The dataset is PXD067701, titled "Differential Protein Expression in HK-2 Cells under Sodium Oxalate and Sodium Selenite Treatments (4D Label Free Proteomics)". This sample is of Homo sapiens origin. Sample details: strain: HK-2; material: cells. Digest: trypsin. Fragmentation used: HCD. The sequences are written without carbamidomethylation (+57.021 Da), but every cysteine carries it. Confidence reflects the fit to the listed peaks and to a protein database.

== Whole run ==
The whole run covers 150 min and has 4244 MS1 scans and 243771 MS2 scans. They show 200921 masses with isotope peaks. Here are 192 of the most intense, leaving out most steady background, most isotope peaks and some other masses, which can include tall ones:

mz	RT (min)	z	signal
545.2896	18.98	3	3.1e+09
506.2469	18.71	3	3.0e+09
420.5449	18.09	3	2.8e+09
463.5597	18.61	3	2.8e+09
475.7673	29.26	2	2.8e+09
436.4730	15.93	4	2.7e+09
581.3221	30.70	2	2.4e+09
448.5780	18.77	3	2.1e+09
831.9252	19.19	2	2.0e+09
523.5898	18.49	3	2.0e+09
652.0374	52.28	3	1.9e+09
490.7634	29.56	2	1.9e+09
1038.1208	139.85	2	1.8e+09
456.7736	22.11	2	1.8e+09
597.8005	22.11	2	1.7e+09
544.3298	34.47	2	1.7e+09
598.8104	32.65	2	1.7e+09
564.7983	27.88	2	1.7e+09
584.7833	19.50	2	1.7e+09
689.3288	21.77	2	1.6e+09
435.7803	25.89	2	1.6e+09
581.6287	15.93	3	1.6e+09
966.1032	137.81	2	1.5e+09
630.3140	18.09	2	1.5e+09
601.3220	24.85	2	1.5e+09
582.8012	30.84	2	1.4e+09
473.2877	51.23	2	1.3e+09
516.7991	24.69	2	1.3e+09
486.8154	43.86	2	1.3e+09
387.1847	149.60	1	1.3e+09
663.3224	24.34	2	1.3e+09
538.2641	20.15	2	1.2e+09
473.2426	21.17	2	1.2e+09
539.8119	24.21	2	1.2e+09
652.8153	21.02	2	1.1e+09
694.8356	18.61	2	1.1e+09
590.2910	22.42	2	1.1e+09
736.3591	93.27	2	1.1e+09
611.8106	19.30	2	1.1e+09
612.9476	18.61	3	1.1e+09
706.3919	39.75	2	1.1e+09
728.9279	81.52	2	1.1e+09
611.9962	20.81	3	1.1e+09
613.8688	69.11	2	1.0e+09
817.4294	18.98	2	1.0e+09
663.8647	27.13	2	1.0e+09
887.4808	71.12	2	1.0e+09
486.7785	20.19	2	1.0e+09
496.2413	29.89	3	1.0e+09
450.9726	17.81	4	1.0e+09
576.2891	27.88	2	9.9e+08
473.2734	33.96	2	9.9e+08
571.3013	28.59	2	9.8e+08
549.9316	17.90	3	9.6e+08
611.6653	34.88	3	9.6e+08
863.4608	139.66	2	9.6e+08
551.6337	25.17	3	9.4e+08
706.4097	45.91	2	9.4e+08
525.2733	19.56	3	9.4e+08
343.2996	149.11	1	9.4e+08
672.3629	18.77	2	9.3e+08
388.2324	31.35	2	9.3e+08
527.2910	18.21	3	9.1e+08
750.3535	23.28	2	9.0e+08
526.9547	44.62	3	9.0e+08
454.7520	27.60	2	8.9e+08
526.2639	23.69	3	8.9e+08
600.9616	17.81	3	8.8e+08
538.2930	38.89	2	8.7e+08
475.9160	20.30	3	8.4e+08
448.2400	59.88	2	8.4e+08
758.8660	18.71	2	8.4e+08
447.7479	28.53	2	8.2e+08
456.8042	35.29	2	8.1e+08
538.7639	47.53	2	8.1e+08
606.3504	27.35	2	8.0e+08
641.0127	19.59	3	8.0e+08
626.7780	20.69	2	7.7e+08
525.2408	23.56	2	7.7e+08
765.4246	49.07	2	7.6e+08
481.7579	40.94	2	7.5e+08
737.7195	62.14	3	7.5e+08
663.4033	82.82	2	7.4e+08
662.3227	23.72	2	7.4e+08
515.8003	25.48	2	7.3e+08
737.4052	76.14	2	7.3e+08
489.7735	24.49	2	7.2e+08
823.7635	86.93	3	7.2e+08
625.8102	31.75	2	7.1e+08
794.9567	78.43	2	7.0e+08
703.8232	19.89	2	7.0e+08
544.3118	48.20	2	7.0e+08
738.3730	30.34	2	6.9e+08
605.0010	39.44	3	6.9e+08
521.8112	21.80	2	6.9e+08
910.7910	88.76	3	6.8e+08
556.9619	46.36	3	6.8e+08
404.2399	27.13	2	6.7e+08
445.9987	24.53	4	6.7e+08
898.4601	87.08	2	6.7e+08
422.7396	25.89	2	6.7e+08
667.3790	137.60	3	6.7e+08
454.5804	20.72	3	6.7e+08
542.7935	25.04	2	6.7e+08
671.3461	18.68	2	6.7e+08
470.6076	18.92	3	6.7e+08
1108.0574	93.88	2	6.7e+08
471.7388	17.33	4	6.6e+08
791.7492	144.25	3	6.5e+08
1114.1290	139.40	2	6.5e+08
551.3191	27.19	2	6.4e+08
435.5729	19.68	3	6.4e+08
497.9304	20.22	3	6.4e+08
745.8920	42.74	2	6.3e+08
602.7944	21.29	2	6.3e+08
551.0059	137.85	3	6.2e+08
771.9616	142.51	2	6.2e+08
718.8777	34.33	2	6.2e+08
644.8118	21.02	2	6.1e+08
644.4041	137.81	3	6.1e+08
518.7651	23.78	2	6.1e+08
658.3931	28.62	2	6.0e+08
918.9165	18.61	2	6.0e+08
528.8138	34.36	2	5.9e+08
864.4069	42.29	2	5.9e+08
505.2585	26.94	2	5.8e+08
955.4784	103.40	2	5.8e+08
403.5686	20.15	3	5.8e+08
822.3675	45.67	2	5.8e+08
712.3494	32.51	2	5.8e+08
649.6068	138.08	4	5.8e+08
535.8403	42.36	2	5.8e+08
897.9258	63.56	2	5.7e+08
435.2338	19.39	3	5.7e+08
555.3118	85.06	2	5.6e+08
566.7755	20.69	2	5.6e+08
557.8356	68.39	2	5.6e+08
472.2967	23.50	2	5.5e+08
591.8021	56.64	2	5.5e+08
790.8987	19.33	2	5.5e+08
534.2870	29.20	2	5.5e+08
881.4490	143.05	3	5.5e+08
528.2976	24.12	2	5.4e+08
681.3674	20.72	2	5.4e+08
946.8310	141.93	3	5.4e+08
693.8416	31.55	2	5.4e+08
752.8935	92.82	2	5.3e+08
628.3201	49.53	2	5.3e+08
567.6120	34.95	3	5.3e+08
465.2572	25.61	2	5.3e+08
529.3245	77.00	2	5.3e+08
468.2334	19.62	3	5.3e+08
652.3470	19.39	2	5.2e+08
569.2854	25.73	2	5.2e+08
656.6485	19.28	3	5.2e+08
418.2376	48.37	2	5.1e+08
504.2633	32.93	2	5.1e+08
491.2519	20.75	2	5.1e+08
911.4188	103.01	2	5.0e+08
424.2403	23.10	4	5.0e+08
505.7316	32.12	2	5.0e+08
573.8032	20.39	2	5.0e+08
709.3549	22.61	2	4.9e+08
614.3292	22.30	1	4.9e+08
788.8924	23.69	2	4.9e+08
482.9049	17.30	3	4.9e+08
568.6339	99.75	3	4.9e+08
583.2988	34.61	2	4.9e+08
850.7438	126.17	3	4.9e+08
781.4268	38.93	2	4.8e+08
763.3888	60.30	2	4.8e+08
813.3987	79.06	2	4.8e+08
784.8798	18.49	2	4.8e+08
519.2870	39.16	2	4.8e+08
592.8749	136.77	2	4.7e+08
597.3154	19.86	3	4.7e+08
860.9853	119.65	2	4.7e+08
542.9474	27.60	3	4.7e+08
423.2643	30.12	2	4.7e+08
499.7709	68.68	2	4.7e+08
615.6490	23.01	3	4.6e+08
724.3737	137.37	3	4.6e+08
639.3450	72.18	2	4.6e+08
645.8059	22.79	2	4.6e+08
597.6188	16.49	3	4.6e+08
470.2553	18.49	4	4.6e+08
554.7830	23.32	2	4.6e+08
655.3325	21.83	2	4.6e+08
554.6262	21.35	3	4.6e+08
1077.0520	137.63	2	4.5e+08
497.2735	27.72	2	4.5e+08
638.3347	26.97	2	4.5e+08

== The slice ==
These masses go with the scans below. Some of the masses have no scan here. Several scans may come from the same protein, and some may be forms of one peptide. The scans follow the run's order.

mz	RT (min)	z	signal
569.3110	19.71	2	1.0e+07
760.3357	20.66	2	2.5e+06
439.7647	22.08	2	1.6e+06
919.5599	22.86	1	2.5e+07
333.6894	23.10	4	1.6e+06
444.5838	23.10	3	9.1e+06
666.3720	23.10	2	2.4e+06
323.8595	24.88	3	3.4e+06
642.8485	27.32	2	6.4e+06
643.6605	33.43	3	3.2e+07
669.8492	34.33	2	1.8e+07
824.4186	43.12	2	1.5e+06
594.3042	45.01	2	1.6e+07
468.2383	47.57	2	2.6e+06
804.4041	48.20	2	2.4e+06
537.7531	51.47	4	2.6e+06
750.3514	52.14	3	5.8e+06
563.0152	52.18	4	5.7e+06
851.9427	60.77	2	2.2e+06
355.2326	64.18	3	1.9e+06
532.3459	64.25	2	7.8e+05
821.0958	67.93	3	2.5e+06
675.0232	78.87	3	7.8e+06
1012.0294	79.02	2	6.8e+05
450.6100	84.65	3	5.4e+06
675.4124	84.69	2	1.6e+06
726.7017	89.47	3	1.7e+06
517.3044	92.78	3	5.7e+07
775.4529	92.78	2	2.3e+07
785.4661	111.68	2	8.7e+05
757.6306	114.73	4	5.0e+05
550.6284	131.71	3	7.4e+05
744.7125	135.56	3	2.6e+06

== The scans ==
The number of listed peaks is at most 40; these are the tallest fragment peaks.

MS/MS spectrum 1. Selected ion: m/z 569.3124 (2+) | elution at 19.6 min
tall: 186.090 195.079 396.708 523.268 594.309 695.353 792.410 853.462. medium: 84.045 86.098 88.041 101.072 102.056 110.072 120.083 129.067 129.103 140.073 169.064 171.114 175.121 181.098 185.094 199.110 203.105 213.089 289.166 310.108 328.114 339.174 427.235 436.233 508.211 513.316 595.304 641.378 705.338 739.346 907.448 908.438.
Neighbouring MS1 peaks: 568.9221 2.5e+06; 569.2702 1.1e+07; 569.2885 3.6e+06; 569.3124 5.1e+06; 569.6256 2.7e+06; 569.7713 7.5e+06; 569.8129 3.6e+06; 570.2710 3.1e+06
Annotation: 175.121 (y1+ +R) | 513.316 (y5+) | 641.378 (y6+ +Q) | 853.462 (y8+ +PD) | 427.235 (y8++) | 186.090 (b2+ +GQ) | 169.064 (b2-NH3+) | 84.045 (imm Q-NH3) | 86.098 (imm L/I) | 88.041 (imm D) | 101.072 (imm Q)
Possible sequences: {"GQVPDQPAGLR": "almost certain, 99%"}
Protein: Guanine nucleotide-exchange factor SEC12 (PREB, Q9HCU5)

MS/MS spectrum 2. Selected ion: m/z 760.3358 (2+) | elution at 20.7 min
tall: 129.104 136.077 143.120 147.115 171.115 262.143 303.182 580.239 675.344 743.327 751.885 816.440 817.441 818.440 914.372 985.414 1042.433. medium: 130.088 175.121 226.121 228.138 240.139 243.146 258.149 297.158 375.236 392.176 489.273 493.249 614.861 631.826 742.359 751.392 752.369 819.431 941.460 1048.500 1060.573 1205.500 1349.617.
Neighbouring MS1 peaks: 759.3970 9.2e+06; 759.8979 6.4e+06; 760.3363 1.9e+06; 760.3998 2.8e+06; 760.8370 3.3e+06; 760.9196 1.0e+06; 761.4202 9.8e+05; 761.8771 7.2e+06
Annotation: 175.121 (y1+ +R) | 392.176 (y3+ +CG) | 580.239 (y5+ +GM) | 914.372 (y8+ +GNY) | 985.414 (y9+ +A) | 1042.433 (y10+ +G) | 1205.500 (y11+ +Y) | 171.115 (b2+ +IG) | 228.138 (b3+ +G) | 297.158 (b4-H2O+) | 143.120 (a2+) | 136.077 (imm Y)
Possible sequences: {"IGGSYGAGNYGMCGR": "almost certain, 99%"}
Protein: Methylcrotonoyl-CoA carboxylase beta chain, mitochondrial (MCCC2, Q9HCC0)

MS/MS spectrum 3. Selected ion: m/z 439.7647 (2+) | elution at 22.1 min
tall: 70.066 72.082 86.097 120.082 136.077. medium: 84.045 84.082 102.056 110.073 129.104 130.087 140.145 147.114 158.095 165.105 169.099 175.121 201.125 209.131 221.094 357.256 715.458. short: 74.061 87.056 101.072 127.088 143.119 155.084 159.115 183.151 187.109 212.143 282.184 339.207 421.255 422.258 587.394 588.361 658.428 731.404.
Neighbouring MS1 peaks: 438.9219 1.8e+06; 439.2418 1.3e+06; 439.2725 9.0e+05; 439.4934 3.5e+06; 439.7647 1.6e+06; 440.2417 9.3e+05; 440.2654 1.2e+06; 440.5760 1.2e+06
Annotation: 175.121 (y1+ +R) | 587.394 (y5+) | 658.428 (y6+ +A) | 715.458 (y7+ +G) | 221.094 (b2+ +YG) | 158.095 (y1-NH3+) | 201.125 (TV internal) | 72.082 (imm V) | 74.061 (imm T) | 86.097 (imm L/I) | 136.077 (imm Y)
Possible sequences: {"YGATVIVR": "more likely than not, 65%", "other": "less likely, 35%"}
Protein: Protein bicaudal C homolog 1 (BICC1, Q9H694), if the peptide is right

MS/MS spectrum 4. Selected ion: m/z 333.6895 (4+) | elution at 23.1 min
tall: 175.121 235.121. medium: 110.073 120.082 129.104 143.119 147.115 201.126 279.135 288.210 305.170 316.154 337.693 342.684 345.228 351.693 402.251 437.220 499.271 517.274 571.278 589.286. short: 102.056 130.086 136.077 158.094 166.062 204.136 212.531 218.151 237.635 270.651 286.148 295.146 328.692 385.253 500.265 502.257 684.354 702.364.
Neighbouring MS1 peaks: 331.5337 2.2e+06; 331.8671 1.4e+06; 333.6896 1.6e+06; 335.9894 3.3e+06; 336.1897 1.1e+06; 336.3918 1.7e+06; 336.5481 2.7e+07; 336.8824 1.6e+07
Annotation: 175.121 (y1+ +R) | 288.210 (y2+ +L) | 345.228 (y3+ +G) | 402.251 (y4+ +G) | 517.274 (y5+ +D) | 502.257 (b5+) | 589.286 (b6+ +S) | 295.146 (b6++) | 702.364 (b7+ +L) | 351.693 (b7++) | 158.094 (y1-NH3+) | 499.271 (y5-H2O+) | 571.278 (b6-H2O+) | 286.148 (b6-H2O++) | 684.354 (b7-H2O+) | 342.684 (b7-H2O++) | 110.073 (imm H)
Possible sequences: {"GHHAVSLLDGGLR": "almost certain, 99%"}
Protein: 3-mercaptopyruvate sulfurtransferase (MPST, P25325)

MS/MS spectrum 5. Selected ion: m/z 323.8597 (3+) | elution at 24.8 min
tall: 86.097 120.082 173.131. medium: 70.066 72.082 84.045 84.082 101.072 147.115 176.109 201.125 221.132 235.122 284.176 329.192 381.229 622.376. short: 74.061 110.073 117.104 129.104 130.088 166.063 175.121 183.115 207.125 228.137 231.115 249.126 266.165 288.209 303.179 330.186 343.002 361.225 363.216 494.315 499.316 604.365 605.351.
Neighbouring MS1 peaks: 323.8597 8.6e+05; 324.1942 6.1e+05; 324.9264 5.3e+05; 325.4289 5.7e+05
Annotation: 147.115 (y1+ +K) | 74.061 (y1++) | 284.176 (y2+ +H) | 381.229 (y3+ +P) | 494.315 (y4+ +I) | 622.376 (y5+ +Q) | 361.225 (y6++ +V) | 249.126 (b2+ +FT) | 129.104 (y1-H2O+) | 130.088 (y1-NH3+) | 266.165 (y2-H2O+) | 363.216 (y3-H2O+) | 605.351 (y5-NH3+) | 303.179 (y5-NH3++) | 231.115 (b2-H2O+) | 330.186 (b3-H2O+) | 221.132 (a2+) | 173.131 (TV-CO internal) | 183.115 (TV-H2O internal) | 201.125 (TV internal) | 207.125 (PH-CO internal) | 228.137 (VQ internal) | 235.122 (PH internal) | 70.066 (imm P) | 72.082 (imm V) | 84.045 (imm Q-NH3) | 84.082 (imm K-NH3) | 86.097 (imm L/I) | 101.072 (imm Q) | 110.073 (imm H) | 120.082 (imm F)
Possible sequences: {"FTVQIPHK": "almost certain, 99%"}
Protein: Guanine nucleotide-exchange factor SEC12 (PREB, Q9HCU5)

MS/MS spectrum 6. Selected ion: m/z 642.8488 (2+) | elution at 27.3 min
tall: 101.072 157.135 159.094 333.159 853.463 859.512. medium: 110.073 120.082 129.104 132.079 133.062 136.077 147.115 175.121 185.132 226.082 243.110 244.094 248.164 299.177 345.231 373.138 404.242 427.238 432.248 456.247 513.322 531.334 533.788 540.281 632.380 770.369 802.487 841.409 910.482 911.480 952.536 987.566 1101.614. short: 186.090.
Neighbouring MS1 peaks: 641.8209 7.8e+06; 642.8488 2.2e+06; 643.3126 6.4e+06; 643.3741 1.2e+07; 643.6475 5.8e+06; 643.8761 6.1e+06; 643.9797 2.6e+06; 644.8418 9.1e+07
Against scan 1, the neutral mass is about 147.07 Da heavier. Recurring here: that scan's y1+, y5+, y8+ and y8++. Moved by the same mass: that scan's b2+ to 333.159 (b3+ here).
Annotation: 175.121 (y1+ +R) | 345.231 (y3+ +GL) | 513.322 (y5+ +PA) | 853.463 (y8+ +PDQ) | 427.238 (y8++) | 952.536 (y9+ +V) | 333.159 (b3+ +FGQ) | 101.072 (imm Q) | 120.082 (imm F)
Possible sequences: {"FGQVPDQPAGLR": "highly likely, 90%"}
Protein: Guanine nucleotide-exchange factor SEC12 (PREB, Q9HCU5)

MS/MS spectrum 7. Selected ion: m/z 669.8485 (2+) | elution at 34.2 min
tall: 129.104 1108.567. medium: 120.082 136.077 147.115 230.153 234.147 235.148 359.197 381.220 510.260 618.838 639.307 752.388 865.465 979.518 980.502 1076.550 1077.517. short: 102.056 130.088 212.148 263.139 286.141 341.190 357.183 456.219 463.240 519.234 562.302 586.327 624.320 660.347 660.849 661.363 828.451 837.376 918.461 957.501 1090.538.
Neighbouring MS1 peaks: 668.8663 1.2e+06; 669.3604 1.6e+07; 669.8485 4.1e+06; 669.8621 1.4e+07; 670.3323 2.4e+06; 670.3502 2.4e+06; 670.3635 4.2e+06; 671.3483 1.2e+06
Annotation: 147.115 (y1+ +K) | 463.240 (y4+ +QGM) | 562.302 (y5+ +V) | 661.363 (y6+ +V) | 918.461 (y8+ +EQ) | 1076.550 (y10+ +SA) | 263.139 (b2+ +YV) | 129.104 (y1-H2O+) | 130.088 (y1-NH3+) | 235.148 (a2+) | 102.056 (imm E) | 136.077 (imm Y)
Possible sequences: {"YVSAEQVVQGMK": "almost certain, 99%"}
Protein: Thioredoxin domain-containing protein 12 (TXNDC12, O95881)

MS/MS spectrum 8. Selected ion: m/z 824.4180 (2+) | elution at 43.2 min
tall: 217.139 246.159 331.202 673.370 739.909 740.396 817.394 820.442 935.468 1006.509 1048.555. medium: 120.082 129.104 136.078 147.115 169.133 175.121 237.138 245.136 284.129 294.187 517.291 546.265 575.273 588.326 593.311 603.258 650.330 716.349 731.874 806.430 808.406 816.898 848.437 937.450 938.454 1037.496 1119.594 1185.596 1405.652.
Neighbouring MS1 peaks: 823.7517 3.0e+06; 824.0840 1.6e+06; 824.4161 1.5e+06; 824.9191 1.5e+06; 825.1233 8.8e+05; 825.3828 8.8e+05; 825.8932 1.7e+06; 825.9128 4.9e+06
Annotation: 147.115 (y1+ +K) | 331.202 (y3+ +PS) | 245.136 (b2+ +IM) | 129.104 (y1-H2O+) | 217.139 (a2+)
Possible sequences: {"IMEETNTQIAWPSK": "about even, 60%", "other": "about even, 40%"}
Protein: Protein bicaudal C homolog 1 (BICC1, Q9H694), if the peptide is right

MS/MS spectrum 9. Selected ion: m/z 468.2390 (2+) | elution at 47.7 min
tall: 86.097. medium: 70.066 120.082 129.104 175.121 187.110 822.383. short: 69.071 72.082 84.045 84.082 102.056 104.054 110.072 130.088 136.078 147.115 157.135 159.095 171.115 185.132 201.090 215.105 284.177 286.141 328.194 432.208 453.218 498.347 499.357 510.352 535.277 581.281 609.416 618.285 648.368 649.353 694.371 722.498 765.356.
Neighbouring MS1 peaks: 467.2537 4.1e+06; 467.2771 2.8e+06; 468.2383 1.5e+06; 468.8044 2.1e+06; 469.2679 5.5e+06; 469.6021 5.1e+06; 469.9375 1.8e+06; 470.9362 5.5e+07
Annotation: 175.121 (y1+ +R) | 432.208 (y3+ +CP) | 618.285 (y4+ +W) | 765.356 (y5+ +F) | 822.383 (y6+ +G) | 171.115 (b2+ +IG) | 70.066 (imm P) | 86.097 (imm L/I) | 120.082 (imm F) | 159.095 (imm W)
Possible sequences: {"IGFWCPR": "more likely than not, 80%", "other": "less likely, 20%"}
Protein: Frizzled-6 (FZD6, O60353), if the peptide is right

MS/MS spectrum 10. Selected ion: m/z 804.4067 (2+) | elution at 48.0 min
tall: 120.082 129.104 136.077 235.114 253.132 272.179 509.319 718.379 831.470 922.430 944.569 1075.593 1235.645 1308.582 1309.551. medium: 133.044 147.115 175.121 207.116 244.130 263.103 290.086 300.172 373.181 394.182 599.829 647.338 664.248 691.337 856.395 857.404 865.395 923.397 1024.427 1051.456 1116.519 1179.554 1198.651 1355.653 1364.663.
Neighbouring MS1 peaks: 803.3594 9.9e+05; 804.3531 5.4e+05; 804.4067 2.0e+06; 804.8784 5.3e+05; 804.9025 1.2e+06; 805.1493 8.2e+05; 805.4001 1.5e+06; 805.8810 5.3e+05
Annotation: 147.115 (y1+ +K) | 647.338 (y6+) | 718.379 (y7+ +A) | 831.470 (y8+ +I) | 1075.593 (y10+ +MI) | 1235.645 (y11+ +C) | 1364.663 (y12+ +E) | 244.130 (b3+ +SGV) | 373.181 (b4+ +E) | 664.248 (b6+ +CM) | 129.104 (y1-H2O+) | 133.044 (imm C(cam))
Possible sequences: {"SGVECMIIANDATVK": "almost certain, 99%"}
Protein: Methylcrotonoyl-CoA carboxylase beta chain, mitochondrial (MCCC2, Q9HCC0)

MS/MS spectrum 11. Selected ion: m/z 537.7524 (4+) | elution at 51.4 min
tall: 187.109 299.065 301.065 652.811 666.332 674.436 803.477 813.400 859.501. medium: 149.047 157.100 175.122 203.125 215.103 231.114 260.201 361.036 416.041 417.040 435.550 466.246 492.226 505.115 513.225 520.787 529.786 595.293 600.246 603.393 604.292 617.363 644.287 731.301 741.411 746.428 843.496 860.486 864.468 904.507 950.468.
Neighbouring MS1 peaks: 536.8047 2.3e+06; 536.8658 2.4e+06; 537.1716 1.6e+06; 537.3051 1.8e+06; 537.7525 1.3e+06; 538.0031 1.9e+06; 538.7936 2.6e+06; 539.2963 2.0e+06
Annotation: 175.122 (y1+ +R) | 466.246 (y4+ +YAG) | 595.293 (y5+ +E) | 666.332 (y6+ +A) | 813.400 (y7+ +F) | 950.468 (y8+ +H) | 604.292 (y11++ +GAE) | 652.811 (y12++ +P) | 435.550 (y12+++) | 600.246 (b5+) | 731.301 (b6+ +M) | 157.100 (a2+) | 492.226 (PGAEH internal)
Possible sequences: {"SPYDHMLPGAEHFAEYAGR": "highly likely, 90%"}
Protein: 3-mercaptopyruvate sulfurtransferase (MPST, P25325)

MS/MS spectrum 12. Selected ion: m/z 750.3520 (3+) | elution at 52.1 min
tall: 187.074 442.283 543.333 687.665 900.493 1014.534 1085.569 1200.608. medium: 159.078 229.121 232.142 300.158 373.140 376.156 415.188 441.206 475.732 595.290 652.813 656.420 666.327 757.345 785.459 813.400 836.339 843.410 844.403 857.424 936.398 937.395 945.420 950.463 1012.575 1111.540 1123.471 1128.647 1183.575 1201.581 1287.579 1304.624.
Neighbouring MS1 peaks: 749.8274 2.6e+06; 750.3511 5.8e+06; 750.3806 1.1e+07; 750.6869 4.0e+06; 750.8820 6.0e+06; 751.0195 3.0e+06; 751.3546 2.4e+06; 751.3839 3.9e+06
Relative to scan 11, the neutral mass is about 101.05 Da heavier. The peaks in common include that scan's y5+, y6+, y7+, y8+ and y12++.
Annotation: 232.142 (y2+ +GR) | 595.290 (y5+ +EYA) | 666.327 (y6+ +A) | 813.400 (y7+ +F) | 950.463 (y8+ +H) | 475.732 (y8++) | 1304.624 (y12+) | 652.813 (y12++) | 843.410 (y15++ +HML) | 945.420 (b8+) | 1287.579 (y12-NH3+)
Possible sequences: {"TSPYDHMLPGAEHFAEYAGR": "highly likely, 90%"}
Protein: 3-mercaptopyruvate sulfurtransferase (MPST, P25325)

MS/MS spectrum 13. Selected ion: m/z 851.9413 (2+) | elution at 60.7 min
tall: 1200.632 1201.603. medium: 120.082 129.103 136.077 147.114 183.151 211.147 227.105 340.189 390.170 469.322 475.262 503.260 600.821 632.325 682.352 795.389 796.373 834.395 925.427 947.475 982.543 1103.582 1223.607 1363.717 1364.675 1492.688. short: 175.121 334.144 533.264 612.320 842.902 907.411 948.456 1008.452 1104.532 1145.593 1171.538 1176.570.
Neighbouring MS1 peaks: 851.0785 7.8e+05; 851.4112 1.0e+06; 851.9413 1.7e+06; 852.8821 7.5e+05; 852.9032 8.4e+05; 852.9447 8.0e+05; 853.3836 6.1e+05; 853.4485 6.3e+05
Annotation: 147.114 (y1+ +K) | 533.264 (y4+ +QEE) | 632.325 (y5+ +V) | 834.395 (y7+ +SD) | 947.475 (y8+ +L) | 1103.582 (y10+ +GV) | 1200.632 (y11+ +P) | 600.821 (y11++) | 682.352 (y12++ +Y) | 1492.688 (y13+ +E) | 795.389 (y14++ +P) | 211.147 (b2+ +LP) | 340.189 (b3+ +E) | 503.260 (b4+ +Y) | 129.103 (y1-H2O+) | 183.151 (a2+) | 475.262 (a4+) | 227.105 (PE internal) | 390.170 (PEY internal) | 136.077 (imm Y)
Possible sequences: {"LPEYPGVLSDVQEEK": "almost certain, 99%"}
Protein: Dihydrofolate reductase (DHFR, P00374)

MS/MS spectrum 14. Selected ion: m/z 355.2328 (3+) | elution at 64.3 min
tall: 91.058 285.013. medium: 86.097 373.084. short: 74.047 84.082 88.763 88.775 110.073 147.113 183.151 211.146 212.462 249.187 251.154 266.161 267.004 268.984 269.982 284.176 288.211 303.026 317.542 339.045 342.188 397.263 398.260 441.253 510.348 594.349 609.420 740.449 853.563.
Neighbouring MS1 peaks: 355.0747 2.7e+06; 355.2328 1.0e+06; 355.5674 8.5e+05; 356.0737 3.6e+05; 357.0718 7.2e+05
Annotation: 147.113 (y1+ +K) | 284.176 (y2+ +H) | 397.263 (y3+ +I) | 510.348 (y4+ +I) | 609.420 (y5+ +V) | 740.449 (y6+ +M) | 211.146 (b2+ +LP) | 183.151 (a2+) | 342.188 (PLM internal) | 84.082 (imm K-NH3) | 86.097 (imm L/I) | 110.073 (imm H)
Possible sequences: {"LPLMVIIHK": "highly likely, 90%"}
Protein: Thioredoxin domain-containing protein 12 (TXNDC12, O95881)

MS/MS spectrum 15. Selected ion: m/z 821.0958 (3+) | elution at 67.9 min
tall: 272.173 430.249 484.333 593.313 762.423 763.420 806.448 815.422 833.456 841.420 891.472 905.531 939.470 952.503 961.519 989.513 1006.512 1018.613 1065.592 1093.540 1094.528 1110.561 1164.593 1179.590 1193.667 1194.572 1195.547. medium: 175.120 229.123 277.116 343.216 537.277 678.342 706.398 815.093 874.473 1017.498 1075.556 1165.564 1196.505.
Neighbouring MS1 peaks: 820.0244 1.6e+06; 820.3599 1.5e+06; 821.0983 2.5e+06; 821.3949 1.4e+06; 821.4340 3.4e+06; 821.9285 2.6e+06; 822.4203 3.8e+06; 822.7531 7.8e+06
Annotation: 175.120 (y1+ +R) | 272.173 (y2+ +P) | 343.216 (y3+ +A) | 430.249 (y4+ +S) | 593.313 (y5+ +Y) | 706.398 (y6+ +L) | 763.420 (y7+ +G) | 891.472 (y8+ +Q) | 1006.512 (y9+ +D) | 1093.540 (y10+ +S) | 1164.593 (y11+ +A) | 806.448 (b9+) | 905.531 (b10+ +V) | 1018.613 (b11+ +I) | 1165.564 (y23-NH3++) | 815.093 (precursor-NH3+++) | 815.422 (precursor-NH3+++ isotope)
Possible sequences: {"LGVGAATHVVIYDASDQGLYSAPR picked at isotope +1": "less likely, 25%", "other": "more likely than not, 75%"}
Protein: 3-mercaptopyruvate sulfurtransferase (MPST, P25325), if the peptide is right

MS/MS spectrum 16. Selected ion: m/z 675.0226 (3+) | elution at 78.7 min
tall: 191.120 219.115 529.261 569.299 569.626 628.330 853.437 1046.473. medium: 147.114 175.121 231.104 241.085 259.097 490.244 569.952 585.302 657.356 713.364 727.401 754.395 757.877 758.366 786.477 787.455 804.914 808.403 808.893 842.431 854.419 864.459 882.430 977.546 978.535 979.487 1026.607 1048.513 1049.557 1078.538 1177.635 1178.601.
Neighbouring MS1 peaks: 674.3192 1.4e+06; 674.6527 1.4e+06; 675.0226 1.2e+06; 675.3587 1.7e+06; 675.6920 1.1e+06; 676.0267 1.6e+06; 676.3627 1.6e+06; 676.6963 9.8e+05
Annotation: 175.121 (y1+ +R) | 529.261 (y4+ +PPC) | 628.330 (y5+ +V) | 727.401 (y6+ +V) | 864.459 (y7+ +H) | 977.546 (y8+ +I) | 804.914 (y13++) | 853.437 (y14++ +P) | 569.299 (y14+++) | 219.115 (b2+ +AF) | 191.120 (a2+)
Possible sequences: {"AFVPTCIEQIHVVPPCR": "almost certain, 99%"}
Protein: Frizzled-6 (FZD6, O60353)

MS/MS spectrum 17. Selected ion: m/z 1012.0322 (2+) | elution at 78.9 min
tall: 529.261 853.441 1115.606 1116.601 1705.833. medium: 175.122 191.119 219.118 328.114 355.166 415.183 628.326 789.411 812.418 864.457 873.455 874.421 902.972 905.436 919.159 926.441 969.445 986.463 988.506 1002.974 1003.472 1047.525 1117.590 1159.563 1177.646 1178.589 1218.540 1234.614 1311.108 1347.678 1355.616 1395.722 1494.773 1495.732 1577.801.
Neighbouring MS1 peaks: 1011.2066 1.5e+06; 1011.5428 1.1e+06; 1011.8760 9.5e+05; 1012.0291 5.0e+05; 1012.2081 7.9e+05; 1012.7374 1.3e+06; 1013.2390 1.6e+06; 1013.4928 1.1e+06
The same neutral mass as scan 16, in a different charge state and at about the same time. Shared peaks include that scan's b2+, y1+, y4+, y5+, y7+ and y14++.
Annotation: 175.122 (y1+ +R) | 529.261 (y4+ +PPC) | 628.326 (y5+ +V) | 864.457 (y7+ +HV) | 1234.614 (y10+ +EQI) | 1705.833 (y14+) | 853.441 (y14++) | 902.972 (y15++ +V) | 219.118 (b2+ +AF) | 789.411 (b7+) | 1159.563 (b10+ +EQI) | 1395.722 (b12+ +HV) | 1494.773 (b13+ +V) | 415.183 (y3-NH3+) | 191.119 (a2+)
Possible sequences: {"AFVPTCIEQIHVVPPCR": "highly likely, 90%"}
Protein: Frizzled-6 (FZD6, O60353)

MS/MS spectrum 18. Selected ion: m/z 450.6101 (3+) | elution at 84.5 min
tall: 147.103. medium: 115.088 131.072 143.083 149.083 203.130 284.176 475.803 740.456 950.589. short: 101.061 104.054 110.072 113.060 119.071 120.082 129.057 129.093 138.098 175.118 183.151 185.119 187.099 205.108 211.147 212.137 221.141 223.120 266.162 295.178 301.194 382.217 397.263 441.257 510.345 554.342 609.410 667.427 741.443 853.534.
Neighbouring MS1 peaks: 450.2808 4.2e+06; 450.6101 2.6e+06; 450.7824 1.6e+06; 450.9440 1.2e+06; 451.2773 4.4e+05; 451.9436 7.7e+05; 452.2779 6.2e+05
Relative to scan 14, this peptide measures about 286.13 Da heavier. Recurring here: that scan's y2+, y3+, y4+, y5+ and y6+.
Annotation: 284.176 (y2+ +HK) | 397.263 (y3+ +I) | 510.345 (y4+ +I) | 609.410 (y5+ +V) | 740.456 (y6+ +M) | 853.534 (y7+ +L) | 950.589 (y8+ +P) | 475.803 (y8++) | 143.083 (b2+ +AA) | 266.162 (y2-H2O+) | 382.217 (b5-H2O+) | 115.088 (a2+) | 441.257 (PLMV internal) | 554.342 (PLMVI internal) | 667.427 (PLMVII internal) | 104.054 (imm M) | 110.072 (imm H)
Possible sequences: {"AASGLPLMVIIHK": "almost certain, 99%"}
Protein: Thioredoxin domain-containing protein 12 (TXNDC12, O95881)

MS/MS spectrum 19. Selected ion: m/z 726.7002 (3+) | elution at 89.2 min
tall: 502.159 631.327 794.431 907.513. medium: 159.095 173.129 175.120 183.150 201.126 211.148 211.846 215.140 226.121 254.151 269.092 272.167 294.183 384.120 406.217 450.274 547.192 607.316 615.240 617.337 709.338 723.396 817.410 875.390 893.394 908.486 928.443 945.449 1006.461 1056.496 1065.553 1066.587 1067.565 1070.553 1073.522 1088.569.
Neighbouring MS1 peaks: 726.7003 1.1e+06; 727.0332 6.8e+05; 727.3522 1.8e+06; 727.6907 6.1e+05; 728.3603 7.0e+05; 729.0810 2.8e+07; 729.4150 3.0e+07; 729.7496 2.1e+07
Annotation: 406.217 (y3+ +MQK) | 631.327 (y5+ +PQ) | 817.410 (y6+ +W) | 945.449 (y7+ +Q) | 1073.522 (y8+ +Q) | 215.140 (b2+ +IT) | 893.394 (b8+) | 1006.461 (b9+ +L) | 928.443 (y7-NH3+) | 1056.496 (y8-NH3+) | 875.390 (b8-H2O+) | 159.095 (imm W)
Possible sequences: {"ITFTDEGELVQQWPQMQK": "highly likely, 90%"}
Protein: Probable ATP-dependent RNA helicase DDX10 (DDX10, Q13206)

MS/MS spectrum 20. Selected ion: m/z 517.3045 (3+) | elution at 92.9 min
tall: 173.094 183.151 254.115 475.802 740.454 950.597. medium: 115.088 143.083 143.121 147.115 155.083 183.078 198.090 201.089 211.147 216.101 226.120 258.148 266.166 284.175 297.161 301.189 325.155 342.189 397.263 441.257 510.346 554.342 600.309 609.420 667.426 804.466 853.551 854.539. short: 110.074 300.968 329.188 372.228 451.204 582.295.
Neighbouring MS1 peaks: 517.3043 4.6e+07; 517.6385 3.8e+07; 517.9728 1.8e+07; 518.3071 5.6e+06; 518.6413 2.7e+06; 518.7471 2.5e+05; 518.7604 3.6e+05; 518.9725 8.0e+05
Relative to scan 18, the neutral mass is about 200.08 Da heavier. The peaks in common include scan 18's y2+, y3+, y4+, y5+, y6+, y7+, y8+ and y8++.
Annotation: 147.115 (y1+ +K) | 284.175 (y2+ +H) | 397.263 (y3+ +I) | 510.346 (y4+ +I) | 609.420 (y5+ +V) | 740.454 (y6+ +M) | 853.551 (y7+ +L) | 950.597 (y8+ +P) | 475.802 (y8++) | 201.089 (b2+ +EA) | 600.309 (b7+) | 266.166 (y2-H2O+) | 183.078 (b2-H2O+) | 254.115 (b3-H2O+) | 325.155 (b4-H2O+) | 582.295 (b7-H2O+) | 173.094 (a2+) | 115.088 (AA-CO internal) | 143.083 (AA internal) | 183.151 (LP-CO internal) | 198.090 (ASG-H2O internal) | 211.147 (LP internal) | 216.101 (ASG internal) | 258.148 (SGL internal) | 329.188 (ASGL internal) | 342.189 (PLM internal) | 441.257 (PLMV internal) | 554.342 (PLMVI internal) | 667.426 (PLMVII internal) | 110.074 (imm H)
Possible sequences: {"EAAASGLPLMVIIHK": "almost certain, 99%"}
Protein: Thioredoxin domain-containing protein 12 (TXNDC12, O95881)

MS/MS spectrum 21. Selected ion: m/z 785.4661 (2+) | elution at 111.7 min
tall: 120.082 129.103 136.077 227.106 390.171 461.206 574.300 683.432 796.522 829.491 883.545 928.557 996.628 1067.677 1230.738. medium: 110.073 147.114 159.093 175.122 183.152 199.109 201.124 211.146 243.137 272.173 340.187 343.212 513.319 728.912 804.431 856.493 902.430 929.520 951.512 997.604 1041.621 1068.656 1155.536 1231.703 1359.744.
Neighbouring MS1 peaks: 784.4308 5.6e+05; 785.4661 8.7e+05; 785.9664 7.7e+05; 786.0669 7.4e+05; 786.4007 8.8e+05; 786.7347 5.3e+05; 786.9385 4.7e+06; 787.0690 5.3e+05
Annotation: 175.122 (y1+ +R) | 272.173 (y2+ +P) | 343.212 (y3+ +A) | 513.319 (y5+ +AV) | 683.432 (y7+ +GL) | 796.522 (y8+ +L) | 883.545 (y9+ +S) | 996.628 (y10+ +L) | 1067.677 (y11+ +A) | 1230.738 (y12+ +Y) | 1359.744 (y13+ +E) | 728.912 (y14++ +P) | 211.146 (b2+ +IP) | 340.187 (b3+ +E) | 574.300 (b5+ +YA) | 183.152 (a2+) | 199.109 (PE-CO internal) | 201.124 (LS internal) | 227.106 (PE internal) | 390.171 (PEY internal) | 461.206 (PEYA internal) | 136.077 (imm Y)
Possible sequences: {"IPEYALSLGLAVAPR": "almost certain, 99%"}
Protein: Probable ATP-dependent RNA helicase DDX10 (DDX10, Q13206)

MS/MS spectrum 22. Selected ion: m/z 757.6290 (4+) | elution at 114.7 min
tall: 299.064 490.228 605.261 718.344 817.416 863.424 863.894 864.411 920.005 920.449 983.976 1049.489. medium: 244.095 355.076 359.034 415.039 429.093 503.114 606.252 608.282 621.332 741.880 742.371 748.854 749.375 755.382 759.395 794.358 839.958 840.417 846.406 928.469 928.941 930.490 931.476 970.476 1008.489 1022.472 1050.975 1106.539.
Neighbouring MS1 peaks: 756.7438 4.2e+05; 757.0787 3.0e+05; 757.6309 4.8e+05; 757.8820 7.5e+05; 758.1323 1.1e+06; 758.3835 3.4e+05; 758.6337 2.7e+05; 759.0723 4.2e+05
Annotation: 490.228 (y4+) | 605.261 (y5+ +D) | 718.344 (y6+ +L) | 817.416 (y7+ +V) | 930.490 (y8+ +L) | 983.976 (b17++) | 1049.489 (b18++ +M) | 928.469 (y16-H2O++) | 928.941 (y16-NH3++)
Possible sequences: {"LLQHMDETVSFHATDLQMLVLDEADR": "about even, 60%", "other": "about even, 40%"}
Protein: Probable ATP-dependent RNA helicase DDX10 (DDX10, Q13206), if the peptide is right

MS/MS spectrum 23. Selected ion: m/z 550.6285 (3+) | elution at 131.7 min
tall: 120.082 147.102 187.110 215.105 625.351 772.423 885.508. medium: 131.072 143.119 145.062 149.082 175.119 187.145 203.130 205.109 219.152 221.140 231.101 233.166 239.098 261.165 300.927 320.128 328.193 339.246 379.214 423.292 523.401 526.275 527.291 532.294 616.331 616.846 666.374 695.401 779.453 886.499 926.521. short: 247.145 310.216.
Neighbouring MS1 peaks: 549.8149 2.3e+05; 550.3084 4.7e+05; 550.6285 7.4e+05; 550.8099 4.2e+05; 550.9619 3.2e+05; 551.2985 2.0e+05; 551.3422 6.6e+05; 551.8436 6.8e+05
Annotation: 666.374 (y5+) | 779.453 (y6+ +L) | 926.521 (y7+ +F) | 532.294 (y8++ +H) | 616.331 (y10++ +PA) | 320.128 (b3+ +DGF) | 145.062 (a2+) | 120.082 (imm F)
Possible sequences: {"DGFVPAHFLGWYLK": "highly likely, 85%", "other": "less likely, 15%"}
Protein: Phosphatidylserine synthase 2 (PTDSS2, Q9BVG9)

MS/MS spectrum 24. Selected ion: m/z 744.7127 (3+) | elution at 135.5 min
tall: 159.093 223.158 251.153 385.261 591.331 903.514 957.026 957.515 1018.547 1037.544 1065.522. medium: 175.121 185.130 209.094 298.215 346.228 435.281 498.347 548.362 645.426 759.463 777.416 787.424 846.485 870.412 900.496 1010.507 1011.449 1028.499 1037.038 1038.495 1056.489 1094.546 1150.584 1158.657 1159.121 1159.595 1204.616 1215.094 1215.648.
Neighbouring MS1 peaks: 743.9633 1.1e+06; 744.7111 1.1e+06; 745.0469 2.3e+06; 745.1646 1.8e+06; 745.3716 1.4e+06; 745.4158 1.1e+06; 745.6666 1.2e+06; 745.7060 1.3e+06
Annotation: 175.121 (y1+ +R) | 385.261 (y3+ +PL) | 498.347 (y4+ +L) | 645.426 (y5+ +F) | 759.463 (y6+ +N) | 846.485 (y7+ +S) | 903.514 (y8+ +G) | 1018.547 (y9+ +D) | 1204.616 (y10+ +W) | 1028.499 (b9+) | 209.094 (b2-NH3+) | 159.093 (imm W)
Possible sequences: {"QPPPCYLTAWDGSNFLPLR": "highly likely, 90%"}
Protein: Guanine nucleotide-exchange factor SEC12 (PREB, Q9HCU5)

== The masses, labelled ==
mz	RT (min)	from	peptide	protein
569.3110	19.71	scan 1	GQVPDQPAGLR	PREB
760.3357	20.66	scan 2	IGGSYGAGNYGMCGR	MCCC2
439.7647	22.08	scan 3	YGATVIVR (uncertain)	BICC1, if the peptide is right
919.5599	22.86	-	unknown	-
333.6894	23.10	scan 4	GHHAVSLLDGGLR	MPST
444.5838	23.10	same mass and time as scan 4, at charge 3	GHHAVSLLDGGLR	MPST
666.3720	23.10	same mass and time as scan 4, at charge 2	GHHAVSLLDGGLR	MPST
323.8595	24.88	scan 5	FTVQIPHK	PREB
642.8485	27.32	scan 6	FGQVPDQPAGLR	PREB
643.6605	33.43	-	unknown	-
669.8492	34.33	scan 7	YVSAEQVVQGMK	TXNDC12
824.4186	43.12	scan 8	IMEETNTQIAWPSK (uncertain)	BICC1, if the peptide is right
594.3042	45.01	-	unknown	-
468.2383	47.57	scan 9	IGFWCPR (uncertain)	FZD6, if the peptide is right
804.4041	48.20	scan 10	SGVECMIIANDATVK	MCCC2
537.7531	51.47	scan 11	SPYDHMLPGAEHFAEYAGR	MPST
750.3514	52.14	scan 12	TSPYDHMLPGAEHFAEYAGR	MPST
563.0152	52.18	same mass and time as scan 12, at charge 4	TSPYDHMLPGAEHFAEYAGR	MPST
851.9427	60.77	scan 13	LPEYPGVLSDVQEEK	DHFR
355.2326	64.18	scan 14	LPLMVIIHK	TXNDC12
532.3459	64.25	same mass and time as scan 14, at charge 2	LPLMVIIHK	TXNDC12
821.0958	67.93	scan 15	LGVGAATHVVIYDASDQGLYSAPR picked at isotope +1 (only a guess)	MPST, if the peptide is right
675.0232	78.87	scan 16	AFVPTCIEQIHVVPPCR	FZD6
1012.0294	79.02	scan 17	AFVPTCIEQIHVVPPCR	FZD6
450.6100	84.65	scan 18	AASGLPLMVIIHK	TXNDC12
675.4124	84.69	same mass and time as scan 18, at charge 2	AASGLPLMVIIHK	TXNDC12
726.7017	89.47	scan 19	ITFTDEGELVQQWPQMQK	DDX10
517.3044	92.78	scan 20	EAAASGLPLMVIIHK	TXNDC12
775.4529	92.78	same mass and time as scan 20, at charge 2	EAAASGLPLMVIIHK	TXNDC12
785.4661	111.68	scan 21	IPEYALSLGLAVAPR	DDX10
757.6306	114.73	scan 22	LLQHMDETVSFHATDLQMLVLDEADR (uncertain)	DDX10, if the peptide is right
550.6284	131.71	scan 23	DGFVPAHFLGWYLK	PTDSS2
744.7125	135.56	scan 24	QPPPCYLTAWDGSNFLPLR	PREB

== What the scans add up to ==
- Scans 1, 5, 6 and 24: 4 peptides of Guanine nucleotide-exchange factor SEC12 (PREB, Q9HCU5). These scans cover residues 252-263, 265-272 and 276-294 of its 417 residues.
- Scans 2 and 10: 2 peptides of Methylcrotonoyl-CoA carboxylase beta chain, mitochondrial (MCCC2, Q9HCC0). These scans cover residues 127-141 and 441-455 of its 563 residues.
- Scans 4, 11 and 12: 3 peptides of 3-mercaptopyruvate sulfurtransferase (MPST, P25325). These scans cover residues 69-88 and 121-133 of its 297 residues. Scan 15 may belong here too.
- Scans 7, 14, 18 and 20: 4 peptides of Thioredoxin domain-containing protein 12 (TXNDC12, O95881). These scans cover residues 49-63 and 141-152 of its 172 residues.
- Scans 19 and 21: 2 peptides of Probable ATP-dependent RNA helicase DDX10 (DDX10, Q13206). These scans cover residues 495-509 and 688-705 of its 875 residues. Scan 22 may belong here too.